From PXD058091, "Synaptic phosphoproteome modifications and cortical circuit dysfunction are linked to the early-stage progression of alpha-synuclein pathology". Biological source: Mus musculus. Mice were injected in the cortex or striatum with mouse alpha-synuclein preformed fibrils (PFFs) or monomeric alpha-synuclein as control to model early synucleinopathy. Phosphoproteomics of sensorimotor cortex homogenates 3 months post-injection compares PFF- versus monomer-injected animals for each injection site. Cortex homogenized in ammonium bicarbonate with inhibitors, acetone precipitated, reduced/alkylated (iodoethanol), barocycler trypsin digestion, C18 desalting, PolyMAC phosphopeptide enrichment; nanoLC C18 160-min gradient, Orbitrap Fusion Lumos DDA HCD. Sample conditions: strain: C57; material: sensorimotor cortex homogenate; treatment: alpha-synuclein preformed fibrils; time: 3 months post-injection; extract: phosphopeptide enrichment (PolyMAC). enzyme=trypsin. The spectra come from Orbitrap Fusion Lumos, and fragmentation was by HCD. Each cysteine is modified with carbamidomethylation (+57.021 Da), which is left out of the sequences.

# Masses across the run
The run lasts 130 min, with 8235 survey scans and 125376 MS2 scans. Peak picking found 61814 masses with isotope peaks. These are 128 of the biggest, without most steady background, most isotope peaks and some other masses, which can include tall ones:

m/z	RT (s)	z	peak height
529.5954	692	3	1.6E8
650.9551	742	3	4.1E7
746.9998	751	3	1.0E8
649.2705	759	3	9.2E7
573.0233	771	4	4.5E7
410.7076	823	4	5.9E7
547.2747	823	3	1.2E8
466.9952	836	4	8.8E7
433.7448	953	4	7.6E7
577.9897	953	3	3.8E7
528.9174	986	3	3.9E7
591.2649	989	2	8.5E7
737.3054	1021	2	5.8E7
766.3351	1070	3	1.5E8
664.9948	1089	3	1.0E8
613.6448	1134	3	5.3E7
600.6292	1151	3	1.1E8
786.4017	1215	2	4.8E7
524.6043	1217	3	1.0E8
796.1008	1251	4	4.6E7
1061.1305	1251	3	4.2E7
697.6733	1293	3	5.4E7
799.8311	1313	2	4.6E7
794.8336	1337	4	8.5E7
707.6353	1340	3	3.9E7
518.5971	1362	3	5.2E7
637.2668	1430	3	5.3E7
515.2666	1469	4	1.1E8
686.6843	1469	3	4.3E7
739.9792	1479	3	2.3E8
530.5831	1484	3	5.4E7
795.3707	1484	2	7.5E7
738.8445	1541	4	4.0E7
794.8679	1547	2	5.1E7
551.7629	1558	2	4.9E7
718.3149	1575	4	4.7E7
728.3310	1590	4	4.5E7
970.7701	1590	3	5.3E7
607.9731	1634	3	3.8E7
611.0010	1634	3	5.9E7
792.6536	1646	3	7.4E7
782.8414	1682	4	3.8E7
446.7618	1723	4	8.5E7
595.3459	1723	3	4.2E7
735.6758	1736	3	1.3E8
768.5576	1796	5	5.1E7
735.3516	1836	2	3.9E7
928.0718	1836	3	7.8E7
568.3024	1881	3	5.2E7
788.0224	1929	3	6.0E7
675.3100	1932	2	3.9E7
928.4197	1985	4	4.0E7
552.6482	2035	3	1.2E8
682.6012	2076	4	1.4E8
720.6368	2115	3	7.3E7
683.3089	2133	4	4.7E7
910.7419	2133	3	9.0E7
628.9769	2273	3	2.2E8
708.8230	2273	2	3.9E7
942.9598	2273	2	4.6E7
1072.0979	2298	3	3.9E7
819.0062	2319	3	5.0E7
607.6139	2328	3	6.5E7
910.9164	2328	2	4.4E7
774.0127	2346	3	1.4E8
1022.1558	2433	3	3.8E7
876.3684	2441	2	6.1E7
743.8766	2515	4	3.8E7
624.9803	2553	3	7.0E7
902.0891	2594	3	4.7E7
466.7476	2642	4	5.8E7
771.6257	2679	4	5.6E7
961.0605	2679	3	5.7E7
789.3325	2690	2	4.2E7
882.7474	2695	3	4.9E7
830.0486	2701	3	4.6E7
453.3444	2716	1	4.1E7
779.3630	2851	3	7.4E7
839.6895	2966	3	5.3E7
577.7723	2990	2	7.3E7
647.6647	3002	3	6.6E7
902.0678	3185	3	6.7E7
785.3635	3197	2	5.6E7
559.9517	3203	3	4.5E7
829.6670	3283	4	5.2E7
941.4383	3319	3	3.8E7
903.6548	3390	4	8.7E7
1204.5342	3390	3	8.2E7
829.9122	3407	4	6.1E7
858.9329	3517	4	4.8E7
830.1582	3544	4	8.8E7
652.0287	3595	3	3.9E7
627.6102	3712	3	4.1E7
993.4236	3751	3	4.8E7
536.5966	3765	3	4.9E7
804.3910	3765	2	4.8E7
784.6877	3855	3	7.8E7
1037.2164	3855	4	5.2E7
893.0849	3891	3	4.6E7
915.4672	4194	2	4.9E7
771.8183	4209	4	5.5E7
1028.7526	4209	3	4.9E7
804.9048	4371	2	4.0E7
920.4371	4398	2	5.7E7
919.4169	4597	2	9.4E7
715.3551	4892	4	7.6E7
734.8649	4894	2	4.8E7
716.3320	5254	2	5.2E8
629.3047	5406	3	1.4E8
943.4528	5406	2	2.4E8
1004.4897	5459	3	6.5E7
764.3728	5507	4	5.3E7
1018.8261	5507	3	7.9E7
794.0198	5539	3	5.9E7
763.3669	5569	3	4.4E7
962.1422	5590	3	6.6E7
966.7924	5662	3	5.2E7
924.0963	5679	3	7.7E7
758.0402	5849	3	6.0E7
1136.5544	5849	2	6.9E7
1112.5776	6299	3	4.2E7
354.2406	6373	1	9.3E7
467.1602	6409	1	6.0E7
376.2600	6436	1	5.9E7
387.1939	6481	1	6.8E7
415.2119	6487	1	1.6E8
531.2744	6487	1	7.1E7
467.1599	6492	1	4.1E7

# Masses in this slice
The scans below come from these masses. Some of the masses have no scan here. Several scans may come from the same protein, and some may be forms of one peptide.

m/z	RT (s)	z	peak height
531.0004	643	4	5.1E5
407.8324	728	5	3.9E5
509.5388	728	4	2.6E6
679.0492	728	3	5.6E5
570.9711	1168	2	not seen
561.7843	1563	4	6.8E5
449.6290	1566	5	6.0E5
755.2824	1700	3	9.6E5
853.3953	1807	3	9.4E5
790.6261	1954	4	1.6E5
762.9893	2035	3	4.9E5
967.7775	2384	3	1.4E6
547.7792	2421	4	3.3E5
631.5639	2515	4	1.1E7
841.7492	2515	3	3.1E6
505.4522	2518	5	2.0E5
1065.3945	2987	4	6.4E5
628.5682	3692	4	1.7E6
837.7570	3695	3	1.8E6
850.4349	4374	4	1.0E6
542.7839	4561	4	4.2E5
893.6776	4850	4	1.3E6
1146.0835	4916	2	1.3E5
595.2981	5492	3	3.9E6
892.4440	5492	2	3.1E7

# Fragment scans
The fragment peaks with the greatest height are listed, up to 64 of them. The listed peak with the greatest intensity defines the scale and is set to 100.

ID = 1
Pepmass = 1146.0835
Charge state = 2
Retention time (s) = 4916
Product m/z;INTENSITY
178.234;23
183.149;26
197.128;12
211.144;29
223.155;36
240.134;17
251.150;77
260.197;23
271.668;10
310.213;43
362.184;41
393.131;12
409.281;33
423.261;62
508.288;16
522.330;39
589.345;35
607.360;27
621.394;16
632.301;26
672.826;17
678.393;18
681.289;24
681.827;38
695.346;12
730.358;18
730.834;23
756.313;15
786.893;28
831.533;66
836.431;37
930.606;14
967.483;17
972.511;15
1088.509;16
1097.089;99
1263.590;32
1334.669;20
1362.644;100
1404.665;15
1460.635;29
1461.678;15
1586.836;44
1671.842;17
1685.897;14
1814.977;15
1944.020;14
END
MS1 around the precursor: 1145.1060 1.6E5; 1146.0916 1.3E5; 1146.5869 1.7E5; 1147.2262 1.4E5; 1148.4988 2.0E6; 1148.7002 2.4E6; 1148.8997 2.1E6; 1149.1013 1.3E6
Proposed peptide: HLEKVAS[Phospho]EEEEVPLVVYLK (prob. 0.99)
From: Synaptopodin (Synpo, Q8CC35)
Peak identities: [(183.149, "int(PL-CO)"), (197.128, "int(VP)"), (211.144, "int(PL)"), (223.155, "a(2)"), (251.150, "b(2)"), (260.197, "y(2)"), (310.213, "int(VPL)"), (362.184, "b(3)-H2O"), (409.281, "int(VPLV)"), (423.261, "y(3)"), (508.288, "b(4)"), (522.330, "y(4)"), (589.345, "b(5)-H2O"), (607.360, "b(5)"), (621.394, "y(5)"), (632.301, "b(11)-H3PO4²⁺"), (678.393, "b(6)"), (681.289, "b(11)²⁺"), (681.827, "b(12)-H3PO4²⁺"), (730.358, "b(13)-H3PO4²⁺"), (786.893, "b(14)-H3PO4²⁺"), (831.533, "y(7)"), (836.431, "b(15)-H3PO4²⁺"), (930.606, "y(8)"), (1097.089, "precursor-H3PO4²⁺"), (1263.590, "b(11)-H3PO4"), (1362.644, "b(12)-H3PO4"), (1460.635, "b(12)"), (1586.836, "y(14)-H3PO4"), (1671.842, "b(15)-H3PO4"), (1685.897, "y(15)-H3PO4")]

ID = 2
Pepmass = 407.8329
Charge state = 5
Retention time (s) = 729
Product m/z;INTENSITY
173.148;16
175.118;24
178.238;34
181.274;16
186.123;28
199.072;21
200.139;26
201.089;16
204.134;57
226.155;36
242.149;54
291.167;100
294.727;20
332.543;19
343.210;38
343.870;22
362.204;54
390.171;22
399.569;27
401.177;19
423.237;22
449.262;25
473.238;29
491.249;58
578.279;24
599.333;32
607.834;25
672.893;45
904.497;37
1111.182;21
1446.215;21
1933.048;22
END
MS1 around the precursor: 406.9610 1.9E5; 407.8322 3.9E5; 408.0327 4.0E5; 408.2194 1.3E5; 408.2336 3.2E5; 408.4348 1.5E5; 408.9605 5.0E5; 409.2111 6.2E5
Proposed peptide: IQAKPKPKPNQNLSEASGK (prob. 0.90)
From: Synaptopodin (Synpo, Q8CC35)
Peak identities: [(186.123, "y(2)-H2O"), (200.139, "int(AK)"), (201.089, "int(EA)"), (204.134, "y(2)"), (226.155, "int(KP)"), (242.149, "b(2)"), (291.167, "y(3)"), (362.204, "y(4)"), (473.238, "y(5)-H2O"), (491.249, "y(5)"), (578.279, "y(6)"), (672.893, "b(12)²⁺")]

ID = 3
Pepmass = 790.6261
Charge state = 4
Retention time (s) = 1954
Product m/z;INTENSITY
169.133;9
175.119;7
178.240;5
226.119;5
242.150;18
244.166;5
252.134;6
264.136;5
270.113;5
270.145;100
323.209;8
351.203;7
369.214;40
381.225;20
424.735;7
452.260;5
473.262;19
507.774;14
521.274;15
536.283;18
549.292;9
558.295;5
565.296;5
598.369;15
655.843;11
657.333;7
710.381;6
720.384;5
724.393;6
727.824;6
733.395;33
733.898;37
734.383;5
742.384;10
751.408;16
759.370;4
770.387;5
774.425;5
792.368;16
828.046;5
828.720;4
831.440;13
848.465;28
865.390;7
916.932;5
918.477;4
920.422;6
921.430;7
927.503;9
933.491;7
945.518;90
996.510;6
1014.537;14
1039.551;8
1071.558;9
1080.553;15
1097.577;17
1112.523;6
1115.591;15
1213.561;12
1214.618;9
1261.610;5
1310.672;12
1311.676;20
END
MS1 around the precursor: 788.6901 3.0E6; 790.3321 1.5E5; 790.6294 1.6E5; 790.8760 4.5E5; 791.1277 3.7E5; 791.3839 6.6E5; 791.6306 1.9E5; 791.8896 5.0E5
Proposed peptide: YGGSVGSRSS[Phospho]PPATDPGPVPSSPSQEPPTKR (prob. 0.35); YGGS[Phospho]VGSRSSPPATDPGPVPSSPSQEPPTKR (prob. 0.10); YGGSVGS[Phospho]RSSPPATDPGPVPSSPSQEPPTKR (prob. 0.05); YGGSVGSRS[Phospho]SPPATDPGPVPSSPSQEPPTKR (prob. 0.05)
The doubt is over which residue is modified.
From: UBX domain-containing protein 1 (Ubxn1, Q922Y1), if the peptide is right
Peak identities, assuming the first: [(175.119, "y(1)"), (598.369, "y(5)"), (655.843, "y(12)²⁺"), (710.381, "y(6)-NH3"), (920.422, "b(10)-H3PO4"), (921.430, "b(10)-H3PO4+i"), (1039.551, "y(9)"), (1071.558, "y(21)²⁺"), (1310.672, "y(12)")]

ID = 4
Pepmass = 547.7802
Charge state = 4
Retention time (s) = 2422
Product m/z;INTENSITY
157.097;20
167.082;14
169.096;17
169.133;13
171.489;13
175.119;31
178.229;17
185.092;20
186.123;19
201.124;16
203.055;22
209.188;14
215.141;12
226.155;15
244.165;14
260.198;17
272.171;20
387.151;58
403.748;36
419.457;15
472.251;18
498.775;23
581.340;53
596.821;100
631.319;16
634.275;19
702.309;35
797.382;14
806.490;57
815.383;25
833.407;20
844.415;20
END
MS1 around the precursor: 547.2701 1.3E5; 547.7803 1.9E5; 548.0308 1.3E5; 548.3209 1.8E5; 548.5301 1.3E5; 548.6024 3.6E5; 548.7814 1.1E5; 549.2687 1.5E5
Proposed peptide: SPPSYSTLYPSSDPKPSHLK (prob. 0.90)
From: Synaptopodin (Synpo, Q8CC35)
Peak identities: [(157.097, "a(2)"), (167.082, "b(2)-H2O"), (185.092, "b(2)"), (215.141, "int(TL)"), (226.155, "int(PK)"), (260.198, "y(2)"), (387.151, "int(PSSD)"), (403.748, "y(7)²⁺"), (581.340, "y(5)"), (596.821, "y(11)²⁺"), (702.309, "b(7)-H2O"), (806.490, "y(7)"), (833.407, "b(8)")]

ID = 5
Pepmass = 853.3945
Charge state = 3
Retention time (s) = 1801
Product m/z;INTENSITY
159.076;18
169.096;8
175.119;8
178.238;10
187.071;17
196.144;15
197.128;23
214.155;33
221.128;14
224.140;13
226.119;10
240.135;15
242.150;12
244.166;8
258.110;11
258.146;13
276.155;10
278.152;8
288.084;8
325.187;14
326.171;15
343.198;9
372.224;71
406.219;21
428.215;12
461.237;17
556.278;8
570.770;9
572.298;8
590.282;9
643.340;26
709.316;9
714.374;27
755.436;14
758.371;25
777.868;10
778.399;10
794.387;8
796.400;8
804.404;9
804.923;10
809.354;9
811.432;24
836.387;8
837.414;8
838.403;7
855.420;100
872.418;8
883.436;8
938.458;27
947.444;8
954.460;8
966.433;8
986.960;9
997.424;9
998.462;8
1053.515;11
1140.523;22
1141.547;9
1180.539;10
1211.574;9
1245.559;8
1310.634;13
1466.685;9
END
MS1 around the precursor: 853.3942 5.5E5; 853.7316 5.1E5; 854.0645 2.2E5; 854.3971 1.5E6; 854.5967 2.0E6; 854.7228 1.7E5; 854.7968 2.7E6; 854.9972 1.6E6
Proposed peptide: QLTFTAEDSGKESKT[Phospho]PPAEGQEK (prob. 0.70); QLTFTAEDSGKES[Phospho]KTPPAEGQEK (prob. 0.10)
The doubt is over which residue is modified.
From: Translin-associated protein X (Tsnax, Q9QZE7), if the peptide is right
Peak identities, assuming the first: [(214.155, "a(2)"), (224.140, "b(2)-H2O"), (242.150, "b(2)"), (258.110, "int(AEG)"), (258.146, "y(2)-H2O"), (276.155, "y(2)"), (325.187, "b(3)-H2O"), (326.171, "b(3)-NH3"), (343.198, "b(3)"), (428.215, "y(8)²⁺"), (461.237, "y(4)"), (590.282, "y(5)"), (758.371, "y(7)"), (837.414, "y(8)-H2O"), (838.403, "y(8)-NH3"), (855.420, "y(8)"), (938.458, "y(9)-H3PO4")]

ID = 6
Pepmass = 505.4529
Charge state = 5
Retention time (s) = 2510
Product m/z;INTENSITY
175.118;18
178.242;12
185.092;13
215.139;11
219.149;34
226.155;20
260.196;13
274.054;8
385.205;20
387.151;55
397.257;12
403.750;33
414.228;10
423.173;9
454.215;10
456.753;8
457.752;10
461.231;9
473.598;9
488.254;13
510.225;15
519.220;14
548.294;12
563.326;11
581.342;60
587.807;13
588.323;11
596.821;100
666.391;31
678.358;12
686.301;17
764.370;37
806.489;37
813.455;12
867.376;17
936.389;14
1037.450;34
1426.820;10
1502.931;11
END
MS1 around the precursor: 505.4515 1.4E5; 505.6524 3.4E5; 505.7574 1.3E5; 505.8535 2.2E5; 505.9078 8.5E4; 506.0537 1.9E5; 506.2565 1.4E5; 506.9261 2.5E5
Relative to scan 4, the neutral mass is about 335.14 Da heavier. Shared peaks include that scan's y(2), y(5), y(7), y(7)²⁺ and y(11)²⁺.
Proposed peptide: VRS[Phospho]PPSYSTLYPSSDPKPSHLK (prob. 0.85)
From: Synaptopodin (Synpo, Q8CC35)
Peak identities: [(185.092, "int(PS)"), (215.139, "int(TL)"), (226.155, "int(PK)"), (260.196, "y(2)"), (385.205, "b(7)-H3PO4²⁺"), (387.151, "int(PSSD)"), (397.257, "y(3)"), (403.750, "y(7)²⁺"), (423.173, "b(3)"), (519.220, "b(9)-H2O²⁺"), (548.294, "y(10)²⁺"), (563.326, "y(5)-H2O"), (581.342, "y(5)"), (596.821, "y(11)²⁺"), (678.358, "y(12)²⁺"), (686.301, "b(6)-H2O"), (806.489, "y(7)"), (867.376, "b(7)"), (936.389, "b(8)-H2O"), (1037.450, "b(9)-H2O")]

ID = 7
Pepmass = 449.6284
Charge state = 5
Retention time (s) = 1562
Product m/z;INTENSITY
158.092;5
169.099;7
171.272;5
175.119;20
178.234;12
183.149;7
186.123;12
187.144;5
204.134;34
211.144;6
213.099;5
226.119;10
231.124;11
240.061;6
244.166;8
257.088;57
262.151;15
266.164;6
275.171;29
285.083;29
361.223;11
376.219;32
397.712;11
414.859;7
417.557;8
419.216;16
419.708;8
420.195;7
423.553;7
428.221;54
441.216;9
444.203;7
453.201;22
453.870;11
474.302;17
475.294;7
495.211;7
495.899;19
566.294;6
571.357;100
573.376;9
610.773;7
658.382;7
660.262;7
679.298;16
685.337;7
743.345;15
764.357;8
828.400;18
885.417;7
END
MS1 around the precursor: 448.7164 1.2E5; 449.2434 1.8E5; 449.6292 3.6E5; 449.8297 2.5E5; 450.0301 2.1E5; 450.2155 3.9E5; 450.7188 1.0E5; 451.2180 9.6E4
Proposed peptide: KHGGPADEERHVGDLGNVTAGK (prob. 0.90)
From: Superoxide dismutase [Cu-Zn] (Sod1, P08228)
Peak identities: [(186.123, "y(2)-H2O"), (204.134, "y(2)"), (226.119, "int(GPA)"), (266.164, "b(2)"), (275.171, "y(3)"), (376.219, "y(4)"), (495.899, "b(14)³⁺"), (743.345, "b(14)²⁺"), (828.400, "b(16)²⁺"), (885.417, "b(17)²⁺")]

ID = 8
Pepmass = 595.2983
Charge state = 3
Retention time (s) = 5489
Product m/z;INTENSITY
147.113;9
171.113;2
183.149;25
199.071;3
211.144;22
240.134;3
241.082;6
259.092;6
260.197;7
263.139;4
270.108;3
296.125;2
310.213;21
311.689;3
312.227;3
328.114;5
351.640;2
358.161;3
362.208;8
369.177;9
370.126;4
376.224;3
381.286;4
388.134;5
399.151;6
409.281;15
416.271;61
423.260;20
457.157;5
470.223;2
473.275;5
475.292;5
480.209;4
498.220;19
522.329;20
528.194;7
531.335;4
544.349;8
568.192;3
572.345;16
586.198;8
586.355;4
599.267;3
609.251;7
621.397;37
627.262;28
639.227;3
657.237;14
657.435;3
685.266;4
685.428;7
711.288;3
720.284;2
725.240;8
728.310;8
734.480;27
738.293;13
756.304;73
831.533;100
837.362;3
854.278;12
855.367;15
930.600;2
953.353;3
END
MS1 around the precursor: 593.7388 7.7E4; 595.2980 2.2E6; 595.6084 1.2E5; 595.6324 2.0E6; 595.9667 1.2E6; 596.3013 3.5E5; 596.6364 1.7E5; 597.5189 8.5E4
Relative to scan 1, the neutral mass is about 507.28 Da lighter. Recurring here: scan 1's y(2), y(3), y(4), y(5), y(7) and y(8). Shifted by that mass: scan 1's b(6) to 171.113 (b(2) here), b(12) to 953.353 (b(8) here).
Proposed peptide: VAS[Phospho]EEEEVPLVVYLK (prob. 0.99)
From: Synaptopodin (Synpo, Q8CC35)
Peak identities: [(147.113, "y(1)"), (171.113, "b(2)"), (183.149, "int(PL-CO)"), (211.144, "int(PL)"), (240.134, "b(3)-H3PO4"), (241.082, "int(EE-H2O)"), (259.092, "int(EE)"), (260.197, "y(2)"), (263.139, "int(VY)"), (310.213, "int(VPL)"), (312.227, "int(LVV)"), (358.161, "int(EEV)"), (362.208, "int(VVY)"), (369.177, "b(4)-H3PO4"), (370.126, "int(EEE-H2O)"), (376.224, "int(VYL)"), (388.134, "int(EEE)"), (409.281, "int(VPLV)"), (416.271, "y(7)²⁺"), (423.260, "y(3)"), (475.292, "int(LVVY)"), (498.220, "b(5)-H3PO4"), (522.329, "y(4)"), (572.345, "int(PLVVY)"), (621.397, "y(5)"), (627.262, "b(6)-H3PO4"), (685.428, "int(PLVVYL)"), (725.240, "b(6)"), (734.480, "y(6)"), (756.304, "b(7)-H3PO4"), (831.533, "y(7)"), (854.278, "b(7)"), (855.367, "b(8)-H3PO4"), (930.600, "y(8)"), (953.353, "b(8)")]

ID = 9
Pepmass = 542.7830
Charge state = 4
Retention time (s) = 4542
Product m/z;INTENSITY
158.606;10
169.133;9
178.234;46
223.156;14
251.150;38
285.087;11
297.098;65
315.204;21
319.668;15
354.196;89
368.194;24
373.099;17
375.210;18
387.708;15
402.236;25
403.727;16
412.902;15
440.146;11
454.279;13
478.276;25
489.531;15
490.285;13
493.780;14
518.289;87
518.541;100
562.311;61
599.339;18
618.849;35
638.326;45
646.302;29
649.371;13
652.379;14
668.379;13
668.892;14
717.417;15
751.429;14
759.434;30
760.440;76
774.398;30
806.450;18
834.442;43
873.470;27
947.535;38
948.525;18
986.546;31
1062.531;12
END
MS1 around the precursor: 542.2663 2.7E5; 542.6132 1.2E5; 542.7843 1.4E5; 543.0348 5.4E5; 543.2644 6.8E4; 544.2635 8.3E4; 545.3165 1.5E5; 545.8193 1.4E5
Proposed peptide: DSRPLS[Phospho]PVLHLVKDESPAK (prob. 0.70); DS[Phospho]RPLSPVLHLVKDESPAK (prob. 0.25)
The doubt is over which residue is modified.
From: SEC24 homolog B, COPII coat complex component (Sec24b, Q80ZX0)
Peak identities, assuming the first: [(223.156, "int(LH-CO)"), (251.150, "int(LH)"), (315.204, "y(3)"), (319.668, "b(6)-H3PO4²⁺"), (368.194, "b(7)-H3PO4²⁺"), (375.210, "y(10)³⁺"), (387.708, "y(7)²⁺"), (402.236, "y(4)"), (412.902, "y(11)³⁺"), (454.279, "int(SRPL)"), (478.276, "y(13)³⁺"), (493.780, "y(9)²⁺"), (518.289, "precursor-H3PO4⁴⁺"), (518.541, "precursor-H3PO4⁴⁺+i"), (562.311, "y(10)²⁺"), (599.339, "b(11)-H3PO4²⁺"), (618.849, "y(11)²⁺"), (638.326, "b(6)-H3PO4"), (646.302, "y(6)"), (668.379, "y(12)²⁺"), (751.429, "y(14)-H3PO4²⁺"), (774.398, "y(7)"), (834.442, "b(8)-H3PO4"), (873.470, "y(8)"), (947.535, "b(9)-H3PO4"), (986.546, "y(9)")]

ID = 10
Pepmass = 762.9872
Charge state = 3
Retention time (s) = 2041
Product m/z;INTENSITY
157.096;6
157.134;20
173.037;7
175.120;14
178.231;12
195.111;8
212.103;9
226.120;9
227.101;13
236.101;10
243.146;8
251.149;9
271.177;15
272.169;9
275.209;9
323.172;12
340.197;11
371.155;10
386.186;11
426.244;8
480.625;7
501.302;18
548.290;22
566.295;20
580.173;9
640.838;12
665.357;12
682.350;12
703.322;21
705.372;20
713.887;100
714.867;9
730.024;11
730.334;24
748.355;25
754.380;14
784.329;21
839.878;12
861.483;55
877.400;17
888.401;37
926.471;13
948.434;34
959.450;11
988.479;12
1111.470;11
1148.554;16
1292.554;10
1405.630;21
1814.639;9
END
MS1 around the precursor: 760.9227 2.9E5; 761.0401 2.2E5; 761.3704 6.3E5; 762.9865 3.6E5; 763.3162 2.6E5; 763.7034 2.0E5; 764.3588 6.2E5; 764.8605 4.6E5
Proposed peptide: AIS[Phospho]CPSGEPCSLAESDDRQK (prob. 0.90)
From: Exophilin-5 (Exph5, Q0VAV2)
Peak identities: [(157.134, "a(2)"), (371.155, "int(PSGE)"), (703.322, "y(12)²⁺"), (730.334, "precursor-H3PO4³⁺"), (748.355, "y(6)"), (784.329, "b(8)-H3PO4"), (839.878, "y(15)²⁺"), (877.400, "y(7)"), (888.401, "y(16)²⁺"), (948.434, "y(8)"), (1148.554, "y(10)"), (1405.630, "y(12)")]

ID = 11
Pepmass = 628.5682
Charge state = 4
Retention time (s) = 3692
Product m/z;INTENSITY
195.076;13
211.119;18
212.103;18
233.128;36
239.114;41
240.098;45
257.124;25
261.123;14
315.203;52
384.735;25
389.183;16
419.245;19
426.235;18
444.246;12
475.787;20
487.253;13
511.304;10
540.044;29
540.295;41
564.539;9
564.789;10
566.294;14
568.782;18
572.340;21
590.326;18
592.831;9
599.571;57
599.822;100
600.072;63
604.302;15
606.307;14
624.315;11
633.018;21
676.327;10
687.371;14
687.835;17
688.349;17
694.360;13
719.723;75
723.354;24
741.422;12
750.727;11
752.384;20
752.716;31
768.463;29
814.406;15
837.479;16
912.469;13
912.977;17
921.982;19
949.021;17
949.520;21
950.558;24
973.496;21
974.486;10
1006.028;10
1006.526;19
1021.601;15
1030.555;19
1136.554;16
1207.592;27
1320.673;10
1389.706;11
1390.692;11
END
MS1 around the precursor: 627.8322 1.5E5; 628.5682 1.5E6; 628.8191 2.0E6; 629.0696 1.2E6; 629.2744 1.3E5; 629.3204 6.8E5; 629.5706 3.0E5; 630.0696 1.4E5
Proposed peptide: QQPYQMRPSLYALS[Phospho]PVKEPAK (prob. 0.99)
From: Synaptopodin (Synpo, Q8CC35)
Peak identities: [(239.114, "b(2)-H2O"), (240.098, "b(2)-NH3"), (257.124, "b(2)"), (315.203, "y(3)"), (384.735, "y(7)²⁺"), (389.183, "int(QPY)"), (419.245, "y(8)-H3PO4²⁺"), (426.235, "y(4)-H2O"), (444.246, "y(4)"), (475.787, "y(9)-H3PO4²⁺"), (511.304, "y(10)-H3PO4²⁺"), (564.539, "y(19)⁴⁺"), (564.789, "y(19)⁴⁺+i"), (572.340, "y(5)"), (592.831, "y(11)-H3PO4²⁺"), (606.307, "b(10)-H2O²⁺"), (624.315, "precursor-NH3⁴⁺"), (676.327, "int(PYQMR)"), (687.835, "b(11)-H2O²⁺"), (723.354, "b(12)-H2O²⁺"), (741.422, "y(14)-H3PO4²⁺"), (752.384, "y(19)³⁺"), (752.716, "y(19)³⁺+i"), (768.463, "y(7)"), (837.479, "y(8)-H3PO4"), (949.021, "y(17)-H3PO4²⁺"), (949.520, "y(17)-H3PO4²⁺+i"), (950.558, "y(9)-H3PO4"), (1021.601, "y(10)-H3PO4"), (1030.555, "y(18)-H3PO4²⁺")]

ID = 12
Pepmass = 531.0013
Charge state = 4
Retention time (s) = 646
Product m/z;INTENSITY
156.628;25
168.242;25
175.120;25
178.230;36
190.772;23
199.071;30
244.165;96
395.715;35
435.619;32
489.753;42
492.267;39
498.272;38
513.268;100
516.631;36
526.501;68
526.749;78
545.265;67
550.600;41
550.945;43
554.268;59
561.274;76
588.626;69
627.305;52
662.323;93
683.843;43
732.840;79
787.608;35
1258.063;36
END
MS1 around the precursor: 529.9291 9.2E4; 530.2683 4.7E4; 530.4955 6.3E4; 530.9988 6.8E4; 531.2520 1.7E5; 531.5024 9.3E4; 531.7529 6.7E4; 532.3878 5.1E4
Proposed peptide: QDDLGKGGNEESTKTGNAGSR (prob. 0.90)
From: Superoxide dismutase [Cu-Zn] (Sod1, P08228)
Peak identities: [(175.120, "y(1)"), (395.715, "y(8)²⁺"), (489.753, "y(10)²⁺"), (526.501, "precursor-H2O⁴⁺"), (526.749, "precursor-NH3⁴⁺"), (545.265, "y(11)-H2O²⁺"), (550.600, "y(17)³⁺"), (561.274, "y(6)"), (662.323, "y(7)"), (732.840, "y(15)²⁺")]

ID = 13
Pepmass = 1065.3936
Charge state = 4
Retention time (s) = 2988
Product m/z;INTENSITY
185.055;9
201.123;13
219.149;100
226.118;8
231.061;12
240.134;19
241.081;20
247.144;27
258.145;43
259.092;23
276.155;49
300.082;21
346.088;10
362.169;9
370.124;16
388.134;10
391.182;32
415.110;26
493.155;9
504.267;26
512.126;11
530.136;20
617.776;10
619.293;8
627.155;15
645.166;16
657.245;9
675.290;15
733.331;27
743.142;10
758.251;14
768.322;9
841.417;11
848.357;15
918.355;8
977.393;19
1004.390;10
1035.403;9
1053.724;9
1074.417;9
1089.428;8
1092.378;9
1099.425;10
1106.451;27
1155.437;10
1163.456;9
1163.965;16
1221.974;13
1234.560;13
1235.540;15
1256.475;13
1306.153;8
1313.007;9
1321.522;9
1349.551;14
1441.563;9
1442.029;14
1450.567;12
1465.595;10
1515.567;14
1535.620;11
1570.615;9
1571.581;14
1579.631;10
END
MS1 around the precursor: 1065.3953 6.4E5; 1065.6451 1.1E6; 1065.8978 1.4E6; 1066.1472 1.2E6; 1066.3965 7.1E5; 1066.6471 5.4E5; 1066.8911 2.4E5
Proposed peptide: VFDDDS[Phospho]DDIEEEEEADEKECEDADDKEEDNDIDEK (prob. 0.90)
From: 17S U2 SnRNP complex component HTATSF1 (Htatsf1, Q8BGC0)
Peak identities: [(219.149, "a(2)"), (231.061, "int(DD)"), (241.081, "int(EE-H2O)"), (247.144, "b(2)"), (258.145, "y(2)-H2O"), (259.092, "int(EE)"), (276.155, "y(2)"), (346.088, "int(DDD)"), (362.169, "b(3)"), (370.124, "int(EEE-H2O)"), (388.134, "int(EEE)"), (391.182, "y(3)"), (493.155, "int(FDDD)"), (504.267, "y(4)"), (617.776, "y(10)²⁺"), (619.293, "y(5)"), (675.290, "y(11)²⁺"), (733.331, "y(6)"), (768.322, "y(13)²⁺"), (848.357, "y(7)"), (977.393, "y(8)"), (1004.390, "b(9)-H3PO4"), (1089.428, "y(9)-NH3"), (1106.451, "y(9)"), (1163.456, "y(19)²⁺"), (1163.965, "y(19)²⁺+i"), (1234.560, "y(10)"), (1256.475, "y(21)²⁺"), (1349.551, "y(11)"), (1441.563, "y(24)-NH3²⁺"), (1535.620, "y(13)"), (1570.615, "y(26)-NH3²⁺")]

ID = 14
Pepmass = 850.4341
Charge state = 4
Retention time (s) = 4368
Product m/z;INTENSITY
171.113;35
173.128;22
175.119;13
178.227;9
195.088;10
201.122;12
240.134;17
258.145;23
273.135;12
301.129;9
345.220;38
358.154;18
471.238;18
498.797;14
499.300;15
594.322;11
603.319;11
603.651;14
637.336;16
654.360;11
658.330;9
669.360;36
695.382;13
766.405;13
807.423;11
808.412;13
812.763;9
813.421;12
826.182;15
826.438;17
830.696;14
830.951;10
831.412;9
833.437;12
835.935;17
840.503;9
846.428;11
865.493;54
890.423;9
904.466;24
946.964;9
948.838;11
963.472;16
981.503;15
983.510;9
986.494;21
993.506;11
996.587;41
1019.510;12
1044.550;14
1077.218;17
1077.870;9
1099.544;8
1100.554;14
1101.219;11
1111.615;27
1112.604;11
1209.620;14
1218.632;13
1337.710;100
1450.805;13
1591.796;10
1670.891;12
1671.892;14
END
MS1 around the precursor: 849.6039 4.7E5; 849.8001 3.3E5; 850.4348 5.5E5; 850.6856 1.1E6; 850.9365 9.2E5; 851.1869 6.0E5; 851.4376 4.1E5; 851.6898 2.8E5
Proposed peptide: VASLSPART[Phospho]PPASLYHGYLPEN[Deamidated]GVLRPEPTK (prob. 0.85)
From: Synaptopodin (Synpo, Q8CC35)
Peak identities: [(171.113, "b(2)"), (173.128, "int(SL-CO)"), (195.088, "int(HG)"), (201.122, "int(SL)"), (240.134, "b(3)-H2O"), (258.145, "b(3)"), (273.135, "int(YH-CO)"), (301.129, "int(YH)"), (345.220, "y(3)"), (358.154, "int(YHG)"), (471.238, "int(LYHG)"), (498.797, "y(9)²⁺"), (499.300, "y(9)²⁺+i"), (603.319, "y(16)³⁺"), (603.651, "y(16)³⁺+i"), (658.330, "b(13)²⁺"), (669.360, "y(12)²⁺"), (807.423, "y(14)²⁺"), (812.763, "y(22)³⁺"), (835.935, "y(15)²⁺"), (840.503, "y(7)"), (865.493, "b(9)-H3PO4"), (904.466, "y(16)²⁺"), (963.472, "b(9)"), (996.587, "y(9)"), (1100.554, "y(30)³⁺"), (1111.615, "y(10)"), (1209.620, "y(22)-H2O²⁺"), (1218.632, "y(22)²⁺"), (1337.710, "y(12)"), (1450.805, "y(13)"), (1591.796, "b(15)"), (1670.891, "y(15)"), (1671.892, "y(15)+i")]

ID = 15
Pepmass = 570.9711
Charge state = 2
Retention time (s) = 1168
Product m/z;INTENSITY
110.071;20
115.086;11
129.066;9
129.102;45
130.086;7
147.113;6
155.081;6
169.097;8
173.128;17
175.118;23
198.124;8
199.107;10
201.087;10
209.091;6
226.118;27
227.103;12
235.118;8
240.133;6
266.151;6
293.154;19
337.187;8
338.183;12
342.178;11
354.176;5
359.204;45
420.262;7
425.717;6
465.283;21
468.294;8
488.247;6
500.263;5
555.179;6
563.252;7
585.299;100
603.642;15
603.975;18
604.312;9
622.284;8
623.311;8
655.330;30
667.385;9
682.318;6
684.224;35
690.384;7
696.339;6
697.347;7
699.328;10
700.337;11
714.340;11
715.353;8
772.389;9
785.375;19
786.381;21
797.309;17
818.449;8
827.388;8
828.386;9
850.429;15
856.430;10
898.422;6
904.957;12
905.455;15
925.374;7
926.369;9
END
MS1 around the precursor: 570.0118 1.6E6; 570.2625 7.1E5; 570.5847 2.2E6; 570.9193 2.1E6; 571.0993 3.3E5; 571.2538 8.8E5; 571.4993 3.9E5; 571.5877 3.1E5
Proposed peptide: no peptide assigned

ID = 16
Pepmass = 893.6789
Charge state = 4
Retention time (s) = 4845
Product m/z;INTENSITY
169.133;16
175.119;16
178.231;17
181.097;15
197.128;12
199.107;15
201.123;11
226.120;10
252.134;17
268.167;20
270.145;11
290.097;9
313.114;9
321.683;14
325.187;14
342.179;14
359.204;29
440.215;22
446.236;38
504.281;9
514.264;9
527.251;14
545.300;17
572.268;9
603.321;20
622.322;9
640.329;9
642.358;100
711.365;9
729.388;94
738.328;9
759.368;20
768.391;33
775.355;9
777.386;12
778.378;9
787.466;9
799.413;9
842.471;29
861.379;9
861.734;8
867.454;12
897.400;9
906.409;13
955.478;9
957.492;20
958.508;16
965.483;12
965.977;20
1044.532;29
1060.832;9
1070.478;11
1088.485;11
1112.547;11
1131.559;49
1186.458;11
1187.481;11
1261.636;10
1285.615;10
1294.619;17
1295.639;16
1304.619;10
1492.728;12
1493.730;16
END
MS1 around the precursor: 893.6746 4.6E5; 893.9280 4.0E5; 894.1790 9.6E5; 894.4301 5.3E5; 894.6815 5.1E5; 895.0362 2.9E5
Proposed peptide: SSPGLYTAPVQDSLQPTAVS[Phospho]PTYSSDISPVSPSR (prob. 0.60); SSPGLYTAPVQDSLQPT[Phospho]AVSPTYSSDISPVSPSR (prob. 0.10); SS[Phospho]PGLYTAPVQDSLQPTAVSPTYSSDISPVSPSR (prob. 0.10)
The doubt is over which residue is modified.
From: Synaptopodin (Synpo, Q8CC35), if the peptide is right
Peak identities, assuming the first: [(169.133, "int(PV-CO)"), (175.119, "y(1)"), (181.097, "int(PT-H2O)"), (197.128, "int(PV)"), (199.107, "int(PT)"), (201.123, "int(SL)"), (226.120, "int(QP)"), (252.134, "int(TAP-H2O)"), (268.167, "int(PGL)"), (270.145, "int(TAP)"), (290.097, "int(SSD)"), (321.683, "y(6)²⁺"), (325.187, "int(PVQ)"), (342.179, "y(3)-NH3"), (359.204, "y(3)"), (440.215, "int(PVQD)"), (446.236, "y(4)"), (545.300, "y(5)"), (640.329, "int(PVQDSL)"), (642.358, "y(6)"), (729.388, "y(7)"), (759.368, "b(8)-H2O"), (777.386, "b(8)"), (842.471, "y(8)"), (906.409, "y(17)-H2O²⁺"), (955.478, "b(10)-H2O"), (957.492, "y(9)"), (965.483, "y(19)-H3PO4²⁺"), (965.977, "y(19)-H3PO4²⁺+i"), (1044.532, "y(10)"), (1131.559, "y(11)"), (1285.615, "b(13)-H2O"), (1294.619, "y(12)"), (1492.728, "y(14)"), (1493.730, "y(14)+i")]

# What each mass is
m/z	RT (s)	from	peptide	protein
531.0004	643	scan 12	QDDLGKGGNEESTKTGNAGSR	Sod1
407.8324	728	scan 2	IQAKPKPKPNQNLSEASGK	Synpo
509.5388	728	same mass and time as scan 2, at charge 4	IQAKPKPKPNQNLSEASGK	Synpo
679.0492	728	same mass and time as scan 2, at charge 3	IQAKPKPKPNQNLSEASGK	Synpo
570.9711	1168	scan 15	unknown	-
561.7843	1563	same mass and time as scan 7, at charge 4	KHGGPADEERHVGDLGNVTAGK	Sod1
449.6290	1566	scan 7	KHGGPADEERHVGDLGNVTAGK	Sod1
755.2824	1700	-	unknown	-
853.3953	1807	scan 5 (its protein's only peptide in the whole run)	QLTFTAEDSGKESKT[Phospho]PPAEGQEK (uncertain)	Tsnax, if the peptide is right (rests on one peptide)
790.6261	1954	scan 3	YGGSVGSRSS[Phospho]PPATDPGPVPSSPSQEPPTKR (only a guess)	Ubxn1, if the peptide is right
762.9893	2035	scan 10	AIS[Phospho]CPSGEPCSLAESDDRQK	Exph5
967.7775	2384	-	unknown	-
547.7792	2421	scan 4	SPPSYSTLYPSSDPKPSHLK	Synpo
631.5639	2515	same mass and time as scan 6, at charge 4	VRS[Phospho]PPSYSTLYPSSDPKPSHLK	Synpo
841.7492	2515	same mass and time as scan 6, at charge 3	VRS[Phospho]PPSYSTLYPSSDPKPSHLK	Synpo
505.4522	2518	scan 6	VRS[Phospho]PPSYSTLYPSSDPKPSHLK	Synpo
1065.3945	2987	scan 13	VFDDDS[Phospho]DDIEEEEEADEKECEDADDKEEDNDIDEK	Htatsf1
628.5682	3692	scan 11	QQPYQMRPSLYALS[Phospho]PVKEPAK	Synpo
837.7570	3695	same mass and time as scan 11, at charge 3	QQPYQMRPSLYALS[Phospho]PVKEPAK	Synpo
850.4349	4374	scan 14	VASLSPART[Phospho]PPASLYHGYLPEN[Deamidated]GVLRPEPTK	Synpo
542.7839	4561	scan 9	DSRPLS[Phospho]PVLHLVKDESPAK (site uncertain)	Sec24b
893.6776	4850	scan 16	SSPGLYTAPVQDSLQPTAVS[Phospho]PTYSSDISPVSPSR (uncertain)	Synpo, if the peptide is right
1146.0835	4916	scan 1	HLEKVAS[Phospho]EEEEVPLVVYLK	Synpo
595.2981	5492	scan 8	VAS[Phospho]EEEEVPLVVYLK	Synpo
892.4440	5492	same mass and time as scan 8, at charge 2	VAS[Phospho]EEEEVPLVVYLK	Synpo

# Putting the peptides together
- Scans 1, 2, 4, 6, 8, 11 and 14: 7 peptides of Synaptopodin (Synpo, Q8CC35). These scans cover residues 252-270, 565-586, 692-710 and 761-812 of its 929 residues. Scan 16 may belong here too.
- Scans 7 and 12: 2 peptides of Superoxide dismutase [Cu-Zn] (Sod1, P08228). These scans cover residues 71-92 and 124-144 of its 154 residues.